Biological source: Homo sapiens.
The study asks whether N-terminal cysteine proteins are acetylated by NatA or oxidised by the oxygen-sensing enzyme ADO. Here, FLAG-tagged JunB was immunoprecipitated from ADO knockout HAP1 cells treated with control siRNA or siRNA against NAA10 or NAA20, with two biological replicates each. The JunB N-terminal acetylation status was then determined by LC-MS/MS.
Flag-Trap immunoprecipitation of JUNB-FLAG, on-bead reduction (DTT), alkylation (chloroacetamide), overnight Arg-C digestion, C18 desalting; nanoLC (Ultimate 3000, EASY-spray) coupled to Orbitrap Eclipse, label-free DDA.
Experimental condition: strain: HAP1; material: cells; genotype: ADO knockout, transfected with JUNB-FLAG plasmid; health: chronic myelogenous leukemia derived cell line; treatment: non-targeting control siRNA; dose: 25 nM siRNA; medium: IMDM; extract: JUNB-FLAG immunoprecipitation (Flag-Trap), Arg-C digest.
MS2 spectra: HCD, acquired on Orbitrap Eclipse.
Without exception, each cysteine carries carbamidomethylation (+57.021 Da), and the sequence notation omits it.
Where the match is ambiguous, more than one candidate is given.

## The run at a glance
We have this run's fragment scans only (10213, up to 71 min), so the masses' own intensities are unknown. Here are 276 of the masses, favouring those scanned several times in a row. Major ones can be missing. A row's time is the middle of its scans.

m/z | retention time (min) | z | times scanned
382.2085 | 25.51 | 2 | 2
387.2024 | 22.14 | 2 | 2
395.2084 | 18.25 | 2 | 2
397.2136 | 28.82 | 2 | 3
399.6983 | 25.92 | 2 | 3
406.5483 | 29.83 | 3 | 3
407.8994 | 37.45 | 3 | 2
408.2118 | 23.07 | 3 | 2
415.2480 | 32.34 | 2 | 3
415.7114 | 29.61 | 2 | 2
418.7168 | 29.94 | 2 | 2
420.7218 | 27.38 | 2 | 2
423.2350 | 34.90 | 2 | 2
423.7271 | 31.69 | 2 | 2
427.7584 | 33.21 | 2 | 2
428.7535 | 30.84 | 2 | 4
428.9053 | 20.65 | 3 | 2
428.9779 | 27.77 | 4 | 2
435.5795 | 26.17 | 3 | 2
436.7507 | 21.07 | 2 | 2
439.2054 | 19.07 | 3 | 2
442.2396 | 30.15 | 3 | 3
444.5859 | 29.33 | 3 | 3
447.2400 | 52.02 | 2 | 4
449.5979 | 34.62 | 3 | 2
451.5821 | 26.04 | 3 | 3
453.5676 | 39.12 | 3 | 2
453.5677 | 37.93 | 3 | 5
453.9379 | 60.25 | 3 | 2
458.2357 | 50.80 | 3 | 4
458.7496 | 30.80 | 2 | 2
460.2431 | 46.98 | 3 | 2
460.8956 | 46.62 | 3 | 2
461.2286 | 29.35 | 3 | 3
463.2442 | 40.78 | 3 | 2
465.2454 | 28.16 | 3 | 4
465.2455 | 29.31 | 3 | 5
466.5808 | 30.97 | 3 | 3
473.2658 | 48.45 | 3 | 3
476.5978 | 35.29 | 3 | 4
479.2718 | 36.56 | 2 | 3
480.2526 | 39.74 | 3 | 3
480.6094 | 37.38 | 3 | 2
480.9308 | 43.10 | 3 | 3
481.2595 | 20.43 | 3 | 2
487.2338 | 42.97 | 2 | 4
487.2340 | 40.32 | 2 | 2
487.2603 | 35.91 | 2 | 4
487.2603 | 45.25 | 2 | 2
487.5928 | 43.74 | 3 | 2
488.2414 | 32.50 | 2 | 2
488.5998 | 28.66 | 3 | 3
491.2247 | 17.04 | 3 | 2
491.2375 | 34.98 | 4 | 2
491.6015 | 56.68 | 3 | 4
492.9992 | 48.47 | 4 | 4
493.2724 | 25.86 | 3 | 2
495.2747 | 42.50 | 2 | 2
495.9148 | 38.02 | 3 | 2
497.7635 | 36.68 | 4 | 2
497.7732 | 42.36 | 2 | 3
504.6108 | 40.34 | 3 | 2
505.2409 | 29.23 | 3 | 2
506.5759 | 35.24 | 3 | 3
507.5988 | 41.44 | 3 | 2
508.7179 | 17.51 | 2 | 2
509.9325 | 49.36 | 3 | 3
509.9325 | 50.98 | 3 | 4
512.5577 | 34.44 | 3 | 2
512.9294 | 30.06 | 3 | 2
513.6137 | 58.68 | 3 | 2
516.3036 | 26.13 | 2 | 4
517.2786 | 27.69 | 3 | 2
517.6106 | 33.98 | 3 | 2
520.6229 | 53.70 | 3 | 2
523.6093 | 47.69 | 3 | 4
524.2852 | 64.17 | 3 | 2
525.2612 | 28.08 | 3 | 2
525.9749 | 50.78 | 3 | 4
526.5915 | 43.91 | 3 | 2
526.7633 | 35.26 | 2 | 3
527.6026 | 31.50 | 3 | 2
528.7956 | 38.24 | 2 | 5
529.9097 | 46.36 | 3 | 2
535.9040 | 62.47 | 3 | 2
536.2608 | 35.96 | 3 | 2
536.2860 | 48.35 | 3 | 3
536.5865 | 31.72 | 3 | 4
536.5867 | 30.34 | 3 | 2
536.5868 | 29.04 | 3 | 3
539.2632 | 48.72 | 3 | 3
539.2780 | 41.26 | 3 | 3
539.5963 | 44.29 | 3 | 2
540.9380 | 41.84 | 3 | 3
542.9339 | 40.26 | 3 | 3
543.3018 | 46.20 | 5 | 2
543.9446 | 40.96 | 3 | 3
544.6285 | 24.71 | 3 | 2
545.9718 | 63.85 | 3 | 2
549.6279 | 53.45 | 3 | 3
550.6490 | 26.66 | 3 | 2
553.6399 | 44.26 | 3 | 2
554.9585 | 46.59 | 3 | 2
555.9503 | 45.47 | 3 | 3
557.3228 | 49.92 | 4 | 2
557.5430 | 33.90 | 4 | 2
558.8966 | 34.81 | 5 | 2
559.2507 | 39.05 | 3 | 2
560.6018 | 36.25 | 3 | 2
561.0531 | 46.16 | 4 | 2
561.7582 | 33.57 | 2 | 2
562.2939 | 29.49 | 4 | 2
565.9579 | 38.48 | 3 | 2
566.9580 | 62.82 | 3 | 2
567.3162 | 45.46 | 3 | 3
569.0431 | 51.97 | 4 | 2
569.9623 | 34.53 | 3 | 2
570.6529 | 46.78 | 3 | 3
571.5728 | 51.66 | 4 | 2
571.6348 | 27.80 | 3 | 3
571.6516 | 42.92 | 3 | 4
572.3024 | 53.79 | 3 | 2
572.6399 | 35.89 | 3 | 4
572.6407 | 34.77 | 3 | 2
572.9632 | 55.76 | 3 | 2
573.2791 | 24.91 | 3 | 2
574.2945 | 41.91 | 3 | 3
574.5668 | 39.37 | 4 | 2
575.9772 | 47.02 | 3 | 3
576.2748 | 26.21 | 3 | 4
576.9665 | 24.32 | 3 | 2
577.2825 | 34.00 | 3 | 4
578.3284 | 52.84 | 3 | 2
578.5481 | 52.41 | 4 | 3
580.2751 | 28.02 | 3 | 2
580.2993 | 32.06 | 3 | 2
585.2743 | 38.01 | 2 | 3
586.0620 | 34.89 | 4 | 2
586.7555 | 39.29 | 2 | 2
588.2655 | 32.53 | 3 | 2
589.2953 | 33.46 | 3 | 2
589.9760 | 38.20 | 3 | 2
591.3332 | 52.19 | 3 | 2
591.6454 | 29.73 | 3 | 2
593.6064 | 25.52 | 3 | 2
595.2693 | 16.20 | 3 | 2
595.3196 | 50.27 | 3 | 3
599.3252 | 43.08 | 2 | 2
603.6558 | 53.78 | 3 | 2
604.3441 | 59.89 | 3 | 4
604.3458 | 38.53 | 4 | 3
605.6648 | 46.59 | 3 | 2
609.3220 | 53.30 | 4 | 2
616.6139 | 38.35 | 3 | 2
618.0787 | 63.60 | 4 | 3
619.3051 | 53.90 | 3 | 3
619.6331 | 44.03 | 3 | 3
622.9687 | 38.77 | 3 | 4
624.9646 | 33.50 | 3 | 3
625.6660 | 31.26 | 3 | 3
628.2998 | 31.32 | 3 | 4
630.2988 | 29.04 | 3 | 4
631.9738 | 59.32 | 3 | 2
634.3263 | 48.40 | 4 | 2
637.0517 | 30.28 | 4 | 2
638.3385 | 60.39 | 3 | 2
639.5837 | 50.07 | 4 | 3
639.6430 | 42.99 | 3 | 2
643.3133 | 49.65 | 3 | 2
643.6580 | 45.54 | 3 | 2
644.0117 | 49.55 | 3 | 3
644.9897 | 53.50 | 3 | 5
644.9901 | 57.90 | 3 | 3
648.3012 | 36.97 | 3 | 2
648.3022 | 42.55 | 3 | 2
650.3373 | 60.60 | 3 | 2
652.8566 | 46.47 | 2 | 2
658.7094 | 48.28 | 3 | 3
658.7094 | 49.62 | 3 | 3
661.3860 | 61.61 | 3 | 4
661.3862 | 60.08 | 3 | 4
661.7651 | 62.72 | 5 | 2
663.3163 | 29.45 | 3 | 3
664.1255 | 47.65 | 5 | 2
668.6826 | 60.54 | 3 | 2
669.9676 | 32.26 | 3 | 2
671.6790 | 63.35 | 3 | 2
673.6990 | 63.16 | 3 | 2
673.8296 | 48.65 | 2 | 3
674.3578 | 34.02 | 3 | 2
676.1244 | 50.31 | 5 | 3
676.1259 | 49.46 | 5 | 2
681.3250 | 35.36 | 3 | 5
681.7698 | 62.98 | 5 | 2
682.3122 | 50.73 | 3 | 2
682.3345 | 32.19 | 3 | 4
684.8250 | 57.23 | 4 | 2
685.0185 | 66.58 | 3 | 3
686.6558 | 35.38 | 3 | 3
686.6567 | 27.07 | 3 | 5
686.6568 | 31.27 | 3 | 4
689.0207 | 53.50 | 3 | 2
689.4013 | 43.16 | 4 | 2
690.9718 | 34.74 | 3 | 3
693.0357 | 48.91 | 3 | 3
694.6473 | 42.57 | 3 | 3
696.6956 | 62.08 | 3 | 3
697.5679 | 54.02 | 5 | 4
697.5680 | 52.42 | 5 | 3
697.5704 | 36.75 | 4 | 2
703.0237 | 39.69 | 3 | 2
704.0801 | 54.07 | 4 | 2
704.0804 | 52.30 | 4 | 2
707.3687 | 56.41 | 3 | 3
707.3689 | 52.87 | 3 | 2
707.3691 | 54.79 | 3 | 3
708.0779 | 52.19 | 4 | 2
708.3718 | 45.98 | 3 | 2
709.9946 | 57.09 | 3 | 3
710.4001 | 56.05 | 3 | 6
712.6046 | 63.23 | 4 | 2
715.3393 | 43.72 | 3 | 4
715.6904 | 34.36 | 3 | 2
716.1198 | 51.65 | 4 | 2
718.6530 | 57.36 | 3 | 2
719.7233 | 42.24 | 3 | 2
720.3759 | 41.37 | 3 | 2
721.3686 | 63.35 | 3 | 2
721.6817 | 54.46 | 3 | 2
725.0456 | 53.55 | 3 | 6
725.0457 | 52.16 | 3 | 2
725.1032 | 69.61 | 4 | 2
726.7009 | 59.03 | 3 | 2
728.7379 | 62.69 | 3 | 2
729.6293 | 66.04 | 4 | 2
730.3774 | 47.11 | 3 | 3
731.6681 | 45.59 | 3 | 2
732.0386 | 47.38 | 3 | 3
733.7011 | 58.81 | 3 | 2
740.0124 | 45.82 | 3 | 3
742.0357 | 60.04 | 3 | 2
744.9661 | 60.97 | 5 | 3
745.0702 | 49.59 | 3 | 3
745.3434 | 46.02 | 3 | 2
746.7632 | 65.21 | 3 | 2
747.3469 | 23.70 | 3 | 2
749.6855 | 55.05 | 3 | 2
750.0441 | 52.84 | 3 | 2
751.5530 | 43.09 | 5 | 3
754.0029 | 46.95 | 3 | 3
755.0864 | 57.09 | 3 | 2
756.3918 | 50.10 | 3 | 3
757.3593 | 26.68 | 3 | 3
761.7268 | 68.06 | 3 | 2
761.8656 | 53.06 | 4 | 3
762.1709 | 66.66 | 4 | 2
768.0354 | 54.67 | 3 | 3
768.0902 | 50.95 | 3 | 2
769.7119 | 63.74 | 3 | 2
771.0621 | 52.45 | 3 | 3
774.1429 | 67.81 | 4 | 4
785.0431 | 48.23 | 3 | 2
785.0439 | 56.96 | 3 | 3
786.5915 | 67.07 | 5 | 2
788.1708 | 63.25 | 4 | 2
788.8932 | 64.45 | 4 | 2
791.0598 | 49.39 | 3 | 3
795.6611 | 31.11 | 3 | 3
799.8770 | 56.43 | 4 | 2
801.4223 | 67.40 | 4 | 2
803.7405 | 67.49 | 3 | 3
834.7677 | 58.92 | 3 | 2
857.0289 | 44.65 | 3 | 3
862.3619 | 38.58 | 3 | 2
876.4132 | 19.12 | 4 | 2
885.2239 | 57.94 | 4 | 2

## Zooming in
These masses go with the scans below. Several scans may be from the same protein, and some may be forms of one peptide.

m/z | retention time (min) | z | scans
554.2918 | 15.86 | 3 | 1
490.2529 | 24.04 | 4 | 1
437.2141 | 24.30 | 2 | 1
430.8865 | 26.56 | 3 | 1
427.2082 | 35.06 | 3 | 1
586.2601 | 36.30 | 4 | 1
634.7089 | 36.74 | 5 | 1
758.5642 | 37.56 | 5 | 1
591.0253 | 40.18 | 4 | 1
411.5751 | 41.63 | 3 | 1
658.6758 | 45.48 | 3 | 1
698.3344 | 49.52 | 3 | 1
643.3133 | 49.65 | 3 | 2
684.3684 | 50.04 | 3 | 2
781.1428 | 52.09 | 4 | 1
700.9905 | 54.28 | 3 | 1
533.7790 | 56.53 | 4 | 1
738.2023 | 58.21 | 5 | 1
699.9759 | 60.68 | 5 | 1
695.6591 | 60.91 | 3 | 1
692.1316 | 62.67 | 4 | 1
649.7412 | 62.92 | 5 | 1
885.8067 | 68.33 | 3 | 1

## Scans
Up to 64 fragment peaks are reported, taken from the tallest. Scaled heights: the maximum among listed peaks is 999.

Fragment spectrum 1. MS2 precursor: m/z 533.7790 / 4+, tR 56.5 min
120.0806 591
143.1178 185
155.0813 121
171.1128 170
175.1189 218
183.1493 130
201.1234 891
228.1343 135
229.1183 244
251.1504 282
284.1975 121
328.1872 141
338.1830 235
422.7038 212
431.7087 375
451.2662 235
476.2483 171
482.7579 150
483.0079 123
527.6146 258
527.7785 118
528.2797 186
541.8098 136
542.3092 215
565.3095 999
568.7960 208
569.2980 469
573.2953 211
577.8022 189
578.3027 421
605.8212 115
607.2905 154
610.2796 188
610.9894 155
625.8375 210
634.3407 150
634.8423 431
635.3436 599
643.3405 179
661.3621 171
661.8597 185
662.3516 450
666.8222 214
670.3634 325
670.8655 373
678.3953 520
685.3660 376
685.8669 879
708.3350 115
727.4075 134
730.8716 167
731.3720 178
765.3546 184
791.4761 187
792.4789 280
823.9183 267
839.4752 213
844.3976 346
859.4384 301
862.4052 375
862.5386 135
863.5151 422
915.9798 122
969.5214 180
Leading candidate: FGPLASVKIMWPRTDEER 99%
Source protein: U2 snRNP-associated SURP motif-containing protein (U2SURP, O15042)
Matched peaks:
* 175.1189 = y1
* 610.2796 = y9++
* 666.8222 = y10++
* 730.8716 = y11++
* 823.9183 = y13++
* 859.4384 = y14++
* 915.9798 = y15++
* 610.9894 = y15+++
* 643.3405 = y16+++
* 482.7579 = y16++++
* 662.3516 = y17+++
* 120.0806 = imm F
* 483.0079 = y16++++ isotope
* 731.3720 = y11++ isotope
Probable co-eluting peptide: AVLVDLEPGTMDSVR, charge 3, m/z 534.61; its peaks: b2 171.1128, b3 284.1975, y4 476.2483, y5 607.2905, y6 708.3350, y7 765.3546, y8 862.4052

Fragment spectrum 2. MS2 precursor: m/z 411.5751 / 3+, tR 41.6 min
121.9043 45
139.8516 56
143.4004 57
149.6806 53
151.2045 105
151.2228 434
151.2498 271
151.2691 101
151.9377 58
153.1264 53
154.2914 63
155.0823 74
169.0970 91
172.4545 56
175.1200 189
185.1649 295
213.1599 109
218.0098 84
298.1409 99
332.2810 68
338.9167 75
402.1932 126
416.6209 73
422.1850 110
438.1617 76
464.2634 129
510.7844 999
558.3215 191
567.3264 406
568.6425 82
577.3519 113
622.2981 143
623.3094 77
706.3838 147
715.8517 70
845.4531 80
Leading candidate: VLSARELFAAR 99%
Source protein: tRNA-splicing endonuclease subunit Sen54 (TSEN54, Q7Z6J9)
Matched peaks:
* 175.1200 = y1
* 464.2634 = y4
* 577.3519 = y5
* 706.3838 = y6
* 510.7844 = y9++
* 567.3264 = y10++
* 213.1599 = b2
* 558.3215 = y10-H2O++
* 185.1649 = a2

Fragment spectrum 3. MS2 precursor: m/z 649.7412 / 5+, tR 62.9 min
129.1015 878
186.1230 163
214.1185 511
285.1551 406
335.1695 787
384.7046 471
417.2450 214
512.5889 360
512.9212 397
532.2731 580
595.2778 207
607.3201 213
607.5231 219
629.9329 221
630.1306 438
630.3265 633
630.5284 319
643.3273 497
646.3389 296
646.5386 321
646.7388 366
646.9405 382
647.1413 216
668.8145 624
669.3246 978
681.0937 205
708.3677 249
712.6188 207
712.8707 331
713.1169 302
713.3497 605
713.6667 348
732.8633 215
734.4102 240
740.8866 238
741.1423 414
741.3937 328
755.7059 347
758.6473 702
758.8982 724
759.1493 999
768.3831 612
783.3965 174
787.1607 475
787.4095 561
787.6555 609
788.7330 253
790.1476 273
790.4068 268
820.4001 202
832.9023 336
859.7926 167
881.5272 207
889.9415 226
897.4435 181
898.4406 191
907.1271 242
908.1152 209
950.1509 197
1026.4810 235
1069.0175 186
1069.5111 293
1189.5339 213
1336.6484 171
Leading candidate: VNALKNLQVKCAQIEAKFYEEVHDLER 99%
Source protein: Nucleosome assembly protein 1-like 1 (NAP1L1, P55209)
Matched peaks:
* 417.2450 = y3
* 532.2731 = y4
* 669.3246 = y5
* 335.1695 = y5++
* 384.7046 = y6++
* 897.4435 = y7
* 1026.4810 = y8
* 1189.5339 = y9
* 595.2778 = y9++
* 668.8145 = y10++
* 732.8633 = y11++
* 768.3831 = y12++
* 512.5889 = y12+++
* 832.9023 = y13++
* 1069.0175 = y17++
* 755.7059 = y18+++
* 788.7330 = y19+++
* 907.1271 = y22+++
* 629.9329 = y26^5
* 214.1185 = b2
* 285.1551 = b3
* 881.5272 = b8
* 734.4102 = b13++
* 186.1230 = a2
* 646.3389 = precursor-NH3^5
* 512.9212 = y12+++ isotope
* 630.1306 = y26^5 isotope
* 630.3265 = y26^5 2nd isotope
* 630.5284 = y26^5 3rd isotope
* 646.5386 = precursor-NH3^5 isotope
* 646.7388 = precursor-NH3^5 2nd isotope
* 646.9405 = precursor-NH3^5 3rd isotope
* 898.4406 = y7 isotope
* 1069.5111 = y17++ isotope

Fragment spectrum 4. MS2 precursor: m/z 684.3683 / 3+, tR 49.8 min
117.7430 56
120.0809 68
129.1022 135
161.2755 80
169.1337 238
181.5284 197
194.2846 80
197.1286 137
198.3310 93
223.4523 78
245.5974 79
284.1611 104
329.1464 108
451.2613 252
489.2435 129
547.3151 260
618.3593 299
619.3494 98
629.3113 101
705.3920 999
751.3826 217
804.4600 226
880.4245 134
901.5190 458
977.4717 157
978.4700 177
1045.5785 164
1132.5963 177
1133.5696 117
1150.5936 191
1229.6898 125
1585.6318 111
Leading candidate: LKTFANFPSGSPVSASTLAR 90%
Source protein: E3 ubiquitin-protein ligase XIAP (XIAP, P98170)
Matched peaks:
* 547.3151 = y5
* 618.3593 = y6
* 705.3920 = y7
* 804.4600 = y8
* 901.5190 = y9
* 451.2613 = y9++
* 1045.5785 = y11
* 1132.5963 = y12
* 1150.5936 = b11
* 1133.5696 = b11-NH3
* 169.1337 = internal PV-CO
* 197.1286 = internal PV
* 284.1611 = internal SPV
* 329.1464 = internal PSGS
* 120.0809 = imm F

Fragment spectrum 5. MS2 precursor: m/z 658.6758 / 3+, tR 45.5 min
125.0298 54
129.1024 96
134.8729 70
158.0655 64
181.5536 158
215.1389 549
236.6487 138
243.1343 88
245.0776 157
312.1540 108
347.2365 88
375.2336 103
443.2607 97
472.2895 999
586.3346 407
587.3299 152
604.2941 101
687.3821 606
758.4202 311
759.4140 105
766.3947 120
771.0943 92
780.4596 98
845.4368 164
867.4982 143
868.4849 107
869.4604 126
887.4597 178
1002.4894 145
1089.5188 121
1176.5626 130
Leading candidate: EISLKNLSSDEATNPISR 99%
Source protein: FMR1-interacting protein NUFIP2 (NUFIP2, Q7Z417)
Matched peaks:
* 375.2336 = y3
* 472.2895 = y4
* 236.6487 = y4++
* 586.3346 = y5
* 687.3821 = y6
* 758.4202 = y7
* 887.4597 = y8
* 1002.4894 = y9
* 1089.5188 = y10
* 1176.5626 = y11
* 766.3947 = y14++
* 243.1343 = b2
* 443.2607 = b8++
* 869.4604 = y8-H2O
* 312.1540 = b3-H2O
* 780.4596 = b7-H2O
* 867.4982 = b8-H2O
* 868.4849 = b8-NH3
* 215.1389 = a2
* 245.0776 = internal DE

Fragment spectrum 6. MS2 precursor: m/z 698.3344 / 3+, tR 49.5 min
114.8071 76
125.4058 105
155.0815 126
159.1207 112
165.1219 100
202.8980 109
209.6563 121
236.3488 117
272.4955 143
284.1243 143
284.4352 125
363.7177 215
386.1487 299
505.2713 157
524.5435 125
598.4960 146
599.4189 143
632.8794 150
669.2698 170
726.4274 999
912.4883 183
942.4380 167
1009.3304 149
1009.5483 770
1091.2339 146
Leading candidate: GPDGVCIPCQPGEPGQLVGR 60%
Source protein: Long-chain fatty acid transport protein 4 (SLC27A4, Q6P1M0), if the peptide is right
Matched peaks:
* 726.4274 = y7
* 363.7177 = y7++
* 912.4883 = y9
* 1009.5483 = y10
* 505.2713 = y10++
* 155.0815 = b2
* 284.1243 = internal PGE
* 386.1487 = internal PCQ
* 669.2698 = internal PCQPGE

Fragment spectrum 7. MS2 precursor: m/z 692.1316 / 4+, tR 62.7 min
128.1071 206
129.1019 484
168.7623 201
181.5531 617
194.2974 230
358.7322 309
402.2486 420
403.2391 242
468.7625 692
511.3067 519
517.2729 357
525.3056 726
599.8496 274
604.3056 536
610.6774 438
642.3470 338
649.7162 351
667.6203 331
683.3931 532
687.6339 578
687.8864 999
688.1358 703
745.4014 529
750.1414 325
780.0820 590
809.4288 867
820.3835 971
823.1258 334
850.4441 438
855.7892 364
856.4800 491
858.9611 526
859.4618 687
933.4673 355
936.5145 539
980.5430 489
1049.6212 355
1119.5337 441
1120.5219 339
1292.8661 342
Leading candidate: VTVKHLEEIVEKLKGELESSDQVR 90%
Source protein: Ribosome-binding protein 1 (RRBP1, Q9P2E9)
Matched peaks:
* 402.2486 = y3
* 517.2729 = y4
* 604.3056 = y5
* 820.3835 = y7
* 933.4673 = y8
* 1119.5337 = y10
* 809.4288 = y14++
* 858.9611 = y15++
* 610.6774 = y16+++
* 780.0820 = y20+++
* 936.5145 = b8
* 468.7625 = b8++
* 525.3056 = b9++
* 850.4441 = y15-NH3++
* 687.6339 = precursor-H2O++++
* 687.8864 = precursor-NH3++++
* 688.1358 = precursor-NH3++++ isotope
* 859.4618 = y15++ isotope

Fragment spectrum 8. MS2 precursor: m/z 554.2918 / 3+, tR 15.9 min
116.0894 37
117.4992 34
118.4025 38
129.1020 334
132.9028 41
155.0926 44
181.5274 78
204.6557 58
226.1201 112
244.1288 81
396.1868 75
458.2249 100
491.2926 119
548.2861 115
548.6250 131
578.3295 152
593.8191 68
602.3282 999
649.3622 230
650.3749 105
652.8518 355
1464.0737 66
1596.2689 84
Leading candidate: [+42.0106]-ADKTPGGSQKASSKTR 85%; ADK[+42.0106]TPGGSQKASSKTR 5%
Source protein: U2 snRNP-associated SURP motif-containing protein (U2SURP, O15042)
Matched peaks, taking the likeliest candidate:
* 491.2926 = y4
* 578.3295 = y5
* 649.3622 = y6
* 602.3282 = y12++
* 652.8518 = y13++
* 458.2249 = b4
* 593.8191 = y12-NH3++
* 548.2861 = precursor-H2O+++
* 548.6250 = precursor-NH3+++
* 244.1288 = internal DK

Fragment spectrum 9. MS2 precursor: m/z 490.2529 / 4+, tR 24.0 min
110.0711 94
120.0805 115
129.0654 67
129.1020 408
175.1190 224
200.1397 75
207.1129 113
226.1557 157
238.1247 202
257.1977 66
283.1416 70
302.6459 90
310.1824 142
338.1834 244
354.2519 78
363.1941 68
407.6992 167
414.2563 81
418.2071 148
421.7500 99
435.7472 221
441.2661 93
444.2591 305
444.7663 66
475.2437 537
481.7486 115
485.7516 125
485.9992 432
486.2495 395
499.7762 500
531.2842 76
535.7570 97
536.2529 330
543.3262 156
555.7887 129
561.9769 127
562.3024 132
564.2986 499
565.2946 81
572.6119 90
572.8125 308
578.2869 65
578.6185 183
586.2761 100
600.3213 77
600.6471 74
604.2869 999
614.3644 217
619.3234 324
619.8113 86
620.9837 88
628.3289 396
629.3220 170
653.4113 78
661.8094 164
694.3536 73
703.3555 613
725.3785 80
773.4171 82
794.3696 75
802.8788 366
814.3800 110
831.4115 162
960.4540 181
Leading candidate: PKKPGQSFQEQVEHYR 99%
Source protein: U2 snRNP-associated SURP motif-containing protein (U2SURP, O15042)
Matched peaks:
* 175.1190 = y1
* 338.1834 = y2
* 475.2437 = y3
* 238.1247 = y3++
* 604.2869 = y4
* 302.6459 = y4++
* 703.3555 = y5
* 831.4115 = y6
* 960.4540 = y7
* 661.8094 = y10++
* 802.8788 = y13++
* 578.2869 = y14+++
* 620.9837 = y15+++
* 226.1557 = b2
* 354.2519 = b3
* 435.7472 = b8++
* 499.7762 = b9++
* 564.2986 = b10++
* 628.3289 = b11++
* 586.2761 = y4-H2O
* 814.3800 = y6-NH3
* 407.6992 = y6-NH3++
* 535.7570 = y8-H2O++
* 536.2529 = y8-NH3++
* 794.3696 = y13-NH3++
* 310.1824 = b6-NH3++
* 555.7887 = b10-NH3++
* 619.3234 = b11-H2O++
* 619.8113 = b11-NH3++
* 485.7516 = precursor-H2O++++
* 485.9992 = precursor-NH3++++
* 257.1977 = internal KK
* 283.1416 = internal PGQ
* 110.0711 = imm H
* 120.0805 = imm F
* 486.2495 = precursor-NH3++++ isotope

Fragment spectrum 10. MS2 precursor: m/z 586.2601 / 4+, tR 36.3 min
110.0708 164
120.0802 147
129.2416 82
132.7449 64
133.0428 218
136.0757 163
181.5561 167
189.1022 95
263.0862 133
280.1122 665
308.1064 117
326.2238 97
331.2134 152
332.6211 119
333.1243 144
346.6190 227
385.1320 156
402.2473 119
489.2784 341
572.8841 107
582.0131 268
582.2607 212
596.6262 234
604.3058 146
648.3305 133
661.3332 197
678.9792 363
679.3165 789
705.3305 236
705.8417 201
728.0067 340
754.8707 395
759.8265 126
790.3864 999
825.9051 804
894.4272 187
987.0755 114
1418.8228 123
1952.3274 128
Leading candidate: CFSCHAAVDRWQYGDSAVGR 99%
Source protein: E3 ubiquitin-protein ligase XIAP (XIAP, P98170)
Matched peaks:
* 331.2134 = y3
* 402.2473 = y4
* 489.2784 = y5
* 604.3058 = y6
* 661.3332 = y7
* 705.3305 = y12++
* 754.8707 = y13++
* 790.3864 = y14++
* 825.9051 = y15++
* 894.4272 = y16++
* 596.6262 = y16+++
* 678.9792 = y18+++
* 728.0067 = y19+++
* 308.1064 = b2
* 346.6190 = b5++
* 759.8265 = b12++
* 133.0428 = a1
* 280.1122 = a2
* 582.0131 = precursor-NH3++++
* 385.1320 = internal SCH
* 110.0708 = imm H
* 120.0802 = imm F
* 136.0757 = imm Y
* 582.2607 = precursor-NH3++++ isotope
* 679.3165 = y18+++ isotope

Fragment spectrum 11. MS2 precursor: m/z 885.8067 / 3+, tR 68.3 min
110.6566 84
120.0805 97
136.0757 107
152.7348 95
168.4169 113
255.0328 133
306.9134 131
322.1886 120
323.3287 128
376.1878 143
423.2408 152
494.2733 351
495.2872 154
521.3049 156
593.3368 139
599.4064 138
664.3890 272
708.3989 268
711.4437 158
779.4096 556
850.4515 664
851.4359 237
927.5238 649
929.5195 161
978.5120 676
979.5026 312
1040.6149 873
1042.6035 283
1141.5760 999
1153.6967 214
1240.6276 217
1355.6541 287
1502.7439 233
Leading candidate: LLEKSGGLEIIFDVYQADAVATFR 99%
Source protein: tRNA-splicing endonuclease subunit Sen54 (TSEN54, Q7Z6J9)
Matched peaks:
* 322.1886 = y2
* 423.2408 = y3
* 494.2733 = y4
* 593.3368 = y5
* 664.3890 = y6
* 779.4096 = y7
* 850.4515 = y8
* 978.5120 = y9
* 1141.5760 = y10
* 1240.6276 = y11
* 1355.6541 = y12
* 1502.7439 = y13
* 927.5238 = b9
* 1040.6149 = b10
* 1153.6967 = b11
* 708.3989 = b13++
* 376.1878 = internal IFD
* 120.0805 = imm F
* 136.0757 = imm Y

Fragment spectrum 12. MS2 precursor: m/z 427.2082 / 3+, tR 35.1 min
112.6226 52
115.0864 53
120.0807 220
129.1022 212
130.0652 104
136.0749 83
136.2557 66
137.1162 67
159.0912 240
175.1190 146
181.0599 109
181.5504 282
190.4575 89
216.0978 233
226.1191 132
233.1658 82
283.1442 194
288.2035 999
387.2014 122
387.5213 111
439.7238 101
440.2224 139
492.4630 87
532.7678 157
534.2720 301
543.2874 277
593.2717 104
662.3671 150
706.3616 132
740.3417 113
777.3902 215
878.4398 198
Leading candidate: SQWTDKMDLR 99%
Source protein: DNA polymerase epsilon catalytic subunit A (POLE, Q07864)
Matched peaks:
* 175.1190 = y1
* 288.2035 = y2
* 534.2720 = y4
* 662.3671 = y5
* 777.3902 = y6
* 878.4398 = y7
* 439.7238 = y7++
* 532.7678 = y8++
* 216.0978 = b2
* 159.0912 = imm W

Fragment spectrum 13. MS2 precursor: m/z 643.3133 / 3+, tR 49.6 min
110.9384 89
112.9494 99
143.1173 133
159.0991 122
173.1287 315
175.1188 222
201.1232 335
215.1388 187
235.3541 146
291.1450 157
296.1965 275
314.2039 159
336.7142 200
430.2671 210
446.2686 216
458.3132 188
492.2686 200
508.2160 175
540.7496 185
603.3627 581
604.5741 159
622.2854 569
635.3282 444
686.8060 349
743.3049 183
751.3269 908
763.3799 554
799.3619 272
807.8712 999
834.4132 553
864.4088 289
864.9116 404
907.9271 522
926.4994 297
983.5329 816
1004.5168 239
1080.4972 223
Leading candidate: LSLLEEYGCCKELASR 99%
Source protein: Serine/threonine-protein kinase PLK1 (PLK1, P53350)
Matched peaks:
* 175.1188 = y1
* 446.2686 = y4
* 1080.4972 = y9
* 540.7496 = y9++
* 622.2854 = y10++
* 686.8060 = y11++
* 751.3269 = y12++
* 807.8712 = y13++
* 864.4088 = y14++
* 907.9271 = y15++
* 201.1232 = b2
* 314.2039 = b3
* 799.3619 = y13-NH3++
* 296.1965 = b3-H2O
* 173.1287 = a2
* 864.9116 = y14++ isotope
Probable co-eluting peptide: VFRSIPPEGLAQSELMR, charge 3, m/z 644.01; its peaks: b5 603.3627, y6 763.3799, y7 834.4132, b9 983.5329, y9 1004.5168

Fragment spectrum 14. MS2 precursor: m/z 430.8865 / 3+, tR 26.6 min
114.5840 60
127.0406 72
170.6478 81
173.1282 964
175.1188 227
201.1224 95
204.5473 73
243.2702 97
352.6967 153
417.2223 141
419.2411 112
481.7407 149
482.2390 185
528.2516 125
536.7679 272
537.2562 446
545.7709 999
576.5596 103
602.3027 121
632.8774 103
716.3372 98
Leading candidate: SLQEEREMLR 99%
Source protein: Codanin-1 (CDAN1, Q8IWY9)
Matched peaks:
* 175.1188 = y1
* 419.2411 = y3
* 352.6967 = y5++
* 417.2223 = y6++
* 481.7407 = y7++
* 545.7709 = y8++
* 602.3027 = y9++
* 201.1224 = b2
* 536.7679 = y8-H2O++
* 537.2562 = y8-NH3++
* 173.1282 = a2

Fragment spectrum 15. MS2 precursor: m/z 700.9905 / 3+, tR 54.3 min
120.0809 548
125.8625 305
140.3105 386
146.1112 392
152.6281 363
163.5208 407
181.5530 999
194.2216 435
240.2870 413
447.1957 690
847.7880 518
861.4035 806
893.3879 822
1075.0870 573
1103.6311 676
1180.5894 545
Leading candidate: RWNFEQISFPNM[+15.9949]ASDSR 60%
Source protein: tRNA-splicing endonuclease subunit Sen54 (TSEN54, Q7Z6J9), if the peptide is right
Matched peaks:
* 893.3879 = y8
* 447.1957 = y8++
* 861.4035 = b6
* 120.0809 = imm F

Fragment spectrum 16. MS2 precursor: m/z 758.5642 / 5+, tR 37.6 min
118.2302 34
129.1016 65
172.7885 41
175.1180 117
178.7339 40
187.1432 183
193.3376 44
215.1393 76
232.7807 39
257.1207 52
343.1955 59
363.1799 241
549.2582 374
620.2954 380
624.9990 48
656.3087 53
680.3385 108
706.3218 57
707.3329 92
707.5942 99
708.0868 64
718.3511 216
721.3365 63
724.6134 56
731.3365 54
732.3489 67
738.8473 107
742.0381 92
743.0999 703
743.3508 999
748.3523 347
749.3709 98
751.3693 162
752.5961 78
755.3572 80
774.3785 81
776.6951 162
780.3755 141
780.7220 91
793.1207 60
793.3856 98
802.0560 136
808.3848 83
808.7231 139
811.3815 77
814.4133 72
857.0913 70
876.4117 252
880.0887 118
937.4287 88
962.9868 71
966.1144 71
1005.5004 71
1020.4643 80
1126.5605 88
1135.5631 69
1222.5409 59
Leading candidate: TLQMKACATKPEELSVHNNVSTQSNGSQQAWGMR 90%
Source protein: Band 4.1-like protein 5 (EPB41L5, Q9HCM4)
Matched peaks:
* 175.1180 = y1
* 363.1799 = y3
* 549.2582 = y4
* 620.2954 = y5
* 748.3523 = y6
* 876.4117 = y7
* 1020.4643 = y9
* 215.1393 = b2
* 343.1955 = b3
* 680.3385 = b12++
* 962.9868 = b17++
* 718.3511 = b19+++
* 1126.5605 = b20++
* 751.3693 = b20+++
* 187.1432 = a2

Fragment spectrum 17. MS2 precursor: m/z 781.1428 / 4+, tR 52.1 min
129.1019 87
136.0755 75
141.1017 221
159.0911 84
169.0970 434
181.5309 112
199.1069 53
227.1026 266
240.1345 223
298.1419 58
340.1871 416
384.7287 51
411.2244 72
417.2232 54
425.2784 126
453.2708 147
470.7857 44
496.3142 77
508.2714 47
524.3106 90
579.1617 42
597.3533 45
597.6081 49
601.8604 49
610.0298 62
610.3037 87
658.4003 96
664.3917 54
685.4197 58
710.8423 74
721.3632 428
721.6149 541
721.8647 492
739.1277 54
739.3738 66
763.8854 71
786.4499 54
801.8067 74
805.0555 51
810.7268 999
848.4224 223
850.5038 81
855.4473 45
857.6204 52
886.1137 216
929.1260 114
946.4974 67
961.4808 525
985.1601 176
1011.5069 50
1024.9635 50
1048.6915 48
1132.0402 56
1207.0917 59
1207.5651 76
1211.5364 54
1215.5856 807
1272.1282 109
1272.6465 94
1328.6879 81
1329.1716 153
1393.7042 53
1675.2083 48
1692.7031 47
Leading candidate: APAPELLPANVAGRETDAESWCQKLNQR 90%
Source protein: tRNA-splicing endonuclease subunit Sen54 (TSEN54, Q7Z6J9)
Matched peaks:
* 417.2232 = y3
* 658.4003 = y5
* 786.4499 = y6
* 946.4974 = y7
* 610.3037 = y9++
* 1215.5856 = y21++
* 810.7268 = y21+++
* 1272.1282 = y22++
* 848.4224 = y22+++
* 886.1137 = y23+++
* 929.1260 = y24+++
* 961.4808 = y25+++
* 721.3632 = y25++++
* 985.1601 = y26+++
* 169.0970 = b2
* 240.1345 = b3
* 141.1017 = a2
* 199.1069 = internal PE-CO
* 227.1026 = internal PE
* 298.1419 = internal APE
* 340.1871 = internal PEL
* 411.2244 = internal APEL
* 453.2708 = internal PELL
* 159.0911 = imm W
* 721.6149 = y25++++ isotope
* 721.8647 = y25++++ 2nd isotope

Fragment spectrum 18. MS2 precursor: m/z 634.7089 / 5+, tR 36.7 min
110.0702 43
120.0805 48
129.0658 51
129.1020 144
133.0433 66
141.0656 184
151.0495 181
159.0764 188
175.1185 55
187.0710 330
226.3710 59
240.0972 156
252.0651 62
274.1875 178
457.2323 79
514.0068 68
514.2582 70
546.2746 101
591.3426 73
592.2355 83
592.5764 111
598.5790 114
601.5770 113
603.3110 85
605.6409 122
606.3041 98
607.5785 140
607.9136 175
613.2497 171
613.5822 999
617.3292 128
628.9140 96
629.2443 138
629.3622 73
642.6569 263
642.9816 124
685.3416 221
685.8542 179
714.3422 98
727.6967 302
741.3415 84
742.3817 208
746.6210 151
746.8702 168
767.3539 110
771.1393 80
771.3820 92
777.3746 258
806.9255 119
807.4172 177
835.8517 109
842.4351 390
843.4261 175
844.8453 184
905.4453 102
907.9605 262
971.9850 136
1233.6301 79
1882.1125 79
Leading candidate: ADAEKAQEQQQQMAELHSKLQSSEAEVR 90%
Source protein: Ribosome-binding protein 1 (RRBP1, Q9P2E9)
Matched peaks:
* 175.1185 = y1
* 274.1875 = y2
* 603.3110 = y5
* 777.3746 = y7
* 905.4453 = y8
* 1233.6301 = y11
* 617.3292 = y11++
* 685.8542 = y12++
* 806.9255 = y14++
* 842.4351 = y15++
* 907.9605 = y16++
* 605.6409 = y16+++
* 971.9850 = y17++
* 187.0710 = b2
* 714.3422 = b7
* 457.2323 = y4-NH3
* 240.0972 = b3-H2O
* 159.0764 = a2
* 110.0702 = imm H

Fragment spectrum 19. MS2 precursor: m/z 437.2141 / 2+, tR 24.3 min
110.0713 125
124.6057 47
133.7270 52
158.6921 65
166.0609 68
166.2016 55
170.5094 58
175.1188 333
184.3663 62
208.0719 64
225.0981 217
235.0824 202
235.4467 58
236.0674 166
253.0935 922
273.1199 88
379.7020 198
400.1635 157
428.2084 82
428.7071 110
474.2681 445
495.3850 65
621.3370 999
Leading candidate: DHFALDR 95%
Source protein: E3 ubiquitin-protein ligase XIAP (XIAP, P98170)
Matched peaks:
* 175.1188 = y1
* 474.2681 = y4
* 621.3370 = y5
* 379.7020 = y6++
* 253.0935 = b2
* 400.1635 = b3
* 273.1199 = y2-NH3
* 235.0824 = b2-H2O
* 225.0981 = a2
* 428.2084 = precursor-H2O++
* 110.0713 = imm H

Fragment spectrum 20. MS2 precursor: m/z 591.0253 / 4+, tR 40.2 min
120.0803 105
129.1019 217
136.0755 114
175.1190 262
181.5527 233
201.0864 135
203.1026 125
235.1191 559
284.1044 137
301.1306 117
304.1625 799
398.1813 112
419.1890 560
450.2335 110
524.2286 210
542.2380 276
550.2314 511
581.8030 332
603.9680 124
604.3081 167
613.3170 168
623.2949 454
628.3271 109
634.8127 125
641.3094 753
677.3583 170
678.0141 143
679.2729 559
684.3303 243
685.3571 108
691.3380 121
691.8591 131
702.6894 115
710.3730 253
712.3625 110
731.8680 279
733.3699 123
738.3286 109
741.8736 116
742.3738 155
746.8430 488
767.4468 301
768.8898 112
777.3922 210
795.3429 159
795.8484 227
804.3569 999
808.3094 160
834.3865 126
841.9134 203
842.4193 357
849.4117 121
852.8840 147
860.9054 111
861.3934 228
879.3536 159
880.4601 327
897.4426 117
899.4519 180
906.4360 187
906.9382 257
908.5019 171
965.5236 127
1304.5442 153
Leading candidate: PHYGSVLDNERLTAEEMDER 90%
Matched peaks:
* 175.1190 = y1
* 304.1625 = y2
* 419.1890 = y3
* 550.2314 = y4
* 679.2729 = y5
* 808.3094 = y6
* 879.3536 = y7
* 746.8430 = y12++
* 804.3569 = y13++
* 860.9054 = y14++
* 235.1191 = b2
* 398.1813 = b3
* 542.2380 = b5
* 641.3094 = b6
* 634.8127 = b11++
* 741.8736 = b13++
* 777.3922 = b14++
* 841.9134 = b15++
* 906.4360 = b16++
* 738.3286 = y12-NH3++
* 795.3429 = y13-H2O++
* 795.8484 = y13-NH3++
* 524.2286 = b5-H2O
* 623.2949 = b6-H2O
* 733.3699 = b13-NH3++
* 768.8898 = b14-NH3++
* 897.4426 = b16-H2O++
* 201.0864 = internal AE
* 301.1306 = internal HY
* 136.0755 = imm Y
* 742.3738 = b13++ isotope
* 842.4193 = b15++ isotope
* 906.9382 = b16++ isotope

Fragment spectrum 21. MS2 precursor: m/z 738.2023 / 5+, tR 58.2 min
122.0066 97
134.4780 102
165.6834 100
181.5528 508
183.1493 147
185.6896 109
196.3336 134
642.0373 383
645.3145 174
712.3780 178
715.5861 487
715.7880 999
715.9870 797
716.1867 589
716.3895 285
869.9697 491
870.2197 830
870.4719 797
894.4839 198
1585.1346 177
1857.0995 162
Leading candidate: not identified

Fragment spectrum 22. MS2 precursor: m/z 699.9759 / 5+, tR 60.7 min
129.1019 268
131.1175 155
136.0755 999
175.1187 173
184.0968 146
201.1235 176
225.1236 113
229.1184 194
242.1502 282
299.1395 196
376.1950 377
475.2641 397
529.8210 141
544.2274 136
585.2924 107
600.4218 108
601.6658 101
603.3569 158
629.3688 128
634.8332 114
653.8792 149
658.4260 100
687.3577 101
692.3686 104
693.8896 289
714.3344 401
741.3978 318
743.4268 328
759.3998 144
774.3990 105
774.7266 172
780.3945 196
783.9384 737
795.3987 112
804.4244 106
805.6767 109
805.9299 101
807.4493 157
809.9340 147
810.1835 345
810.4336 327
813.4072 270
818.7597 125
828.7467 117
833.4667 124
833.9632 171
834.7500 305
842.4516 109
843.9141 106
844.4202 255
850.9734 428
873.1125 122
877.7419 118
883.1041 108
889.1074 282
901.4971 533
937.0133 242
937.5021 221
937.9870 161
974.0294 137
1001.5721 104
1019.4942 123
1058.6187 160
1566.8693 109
Leading candidate: LQQENSILRDALNQATSQVESKQNAELAKLR 90%
Source protein: Ribosome-binding protein 1 (RRBP1, Q9P2E9)
Matched peaks:
* 175.1187 = y1
* 600.4218 = y5
* 629.3688 = y11++
* 693.8896 = y12++
* 743.4268 = y13++
* 807.4493 = y14++
* 850.9734 = y15++
* 901.4971 = y16++
* 937.0133 = y17++
* 242.1502 = b2
* 813.4072 = b7
* 634.8332 = b11++
* 818.7597 = b22+++
* 842.4516 = y15-NH3++
* 225.1236 = b2-NH3
* 795.3987 = b7-H2O

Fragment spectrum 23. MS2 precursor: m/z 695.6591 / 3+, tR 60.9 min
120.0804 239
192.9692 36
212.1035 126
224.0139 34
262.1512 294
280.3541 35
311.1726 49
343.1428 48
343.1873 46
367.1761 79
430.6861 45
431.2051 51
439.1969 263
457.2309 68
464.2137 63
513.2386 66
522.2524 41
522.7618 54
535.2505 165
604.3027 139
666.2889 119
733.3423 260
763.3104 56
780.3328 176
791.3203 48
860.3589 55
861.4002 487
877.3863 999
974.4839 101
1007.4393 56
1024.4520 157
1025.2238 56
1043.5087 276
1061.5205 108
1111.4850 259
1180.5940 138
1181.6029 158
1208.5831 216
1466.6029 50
Leading candidate: RWNFEQISFPNMASDSR 99%
Source protein: tRNA-splicing endonuclease subunit Sen54 (TSEN54, Q7Z6J9)
Matched peaks:
* 262.1512 = y2
* 464.2137 = y4
* 535.2505 = y5
* 666.2889 = y6
* 780.3328 = y7
* 877.3863 = y8
* 439.1969 = y8++
* 1024.4520 = y9
* 1111.4850 = y10
* 343.1873 = b2
* 457.2309 = b3
* 604.3027 = b4
* 733.3423 = b5
* 367.1761 = b5++
* 861.4002 = b6
* 431.2051 = b6++
* 974.4839 = b7
* 1061.5205 = b8
* 1208.5831 = b9
* 763.3104 = y7-NH3
* 860.3589 = y8-NH3
* 430.6861 = y8-NH3++
* 1043.5087 = b8-H2O
* 522.2524 = b8-H2O++
* 1180.5940 = a9
* 212.1035 = internal PN
* 343.1428 = internal PNM
* 120.0804 = imm F
* 1181.6029 = a9 isotope

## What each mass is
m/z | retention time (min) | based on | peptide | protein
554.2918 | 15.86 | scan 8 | [+42.0106]-ADKTPGGSQKASSKTR (site uncertain) | U2SURP
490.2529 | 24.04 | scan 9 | PKKPGQSFQEQVEHYR | U2SURP
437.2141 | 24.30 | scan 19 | DHFALDR | XIAP
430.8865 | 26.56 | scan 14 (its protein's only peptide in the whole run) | SLQEEREMLR | CDAN1 (rests on one peptide)
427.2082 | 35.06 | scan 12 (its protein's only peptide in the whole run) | SQWTDKMDLR | POLE (rests on one peptide)
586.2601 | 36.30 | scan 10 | CFSCHAAVDRWQYGDSAVGR | XIAP
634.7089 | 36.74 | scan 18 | ADAEKAQEQQQQMAELHSKLQSSEAEVR | RRBP1
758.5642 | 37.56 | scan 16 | TLQMKACATKPEELSVHNNVSTQSNGSQQAWGMR | EPB41L5
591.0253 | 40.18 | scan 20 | PHYGSVLDNERLTAEEMDER | -
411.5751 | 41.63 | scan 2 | VLSARELFAAR | TSEN54
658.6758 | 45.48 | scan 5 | EISLKNLSSDEATNPISR | NUFIP2
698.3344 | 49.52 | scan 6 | GPDGVCIPCQPGEPGQLVGR (uncertain) | SLC27A4, if the peptide is right
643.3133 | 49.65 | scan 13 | LSLLEEYGCCKELASR | PLK1
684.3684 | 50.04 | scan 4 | LKTFANFPSGSPVSASTLAR | XIAP
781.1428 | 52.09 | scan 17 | APAPELLPANVAGRETDAESWCQKLNQR | TSEN54
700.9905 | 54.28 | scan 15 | RWNFEQISFPNM[+15.9949]ASDSR (uncertain) | TSEN54, if the peptide is right
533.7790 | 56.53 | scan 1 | FGPLASVKIMWPRTDEER | U2SURP
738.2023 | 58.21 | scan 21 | not assigned | -
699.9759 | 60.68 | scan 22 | LQQENSILRDALNQATSQVESKQNAELAKLR | RRBP1
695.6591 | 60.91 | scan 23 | RWNFEQISFPNMASDSR | TSEN54
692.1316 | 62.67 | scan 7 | VTVKHLEEIVEKLKGELESSDQVR | RRBP1
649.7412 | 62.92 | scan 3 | VNALKNLQVKCAQIEAKFYEEVHDLER | NAP1L1
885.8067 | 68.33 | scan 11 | LLEKSGGLEIIFDVYQADAVATFR | TSEN54

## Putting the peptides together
- Scans 1, 8 and 9: 3 peptides of U2 snRNP-associated SURP motif-containing protein (U2SURP, O15042). These scans cover residues 2-17, 297-314 and 864-879 of its 1029 residues.
- Scans 2, 11, 17 and 23: 4 peptides of tRNA-splicing endonuclease subunit Sen54 (TSEN54, Q7Z6J9). These scans cover residues 17-27, 295-311, 317-344 and 439-462 of its 526 residues. Scan 15 may belong here too.
- Scans 4, 10 and 19: 3 peptides of E3 ubiquitin-protein ligase XIAP (XIAP, P98170). These scans cover residues 30-49, 63-82 and 125-131 of its 497 residues.
- Scans 7, 18 and 22: 3 peptides of Ribosome-binding protein 1 (RRBP1, Q9P2E9). These scans cover residues 798-828, 903-930 and 1172-1195 of its 1410 residues.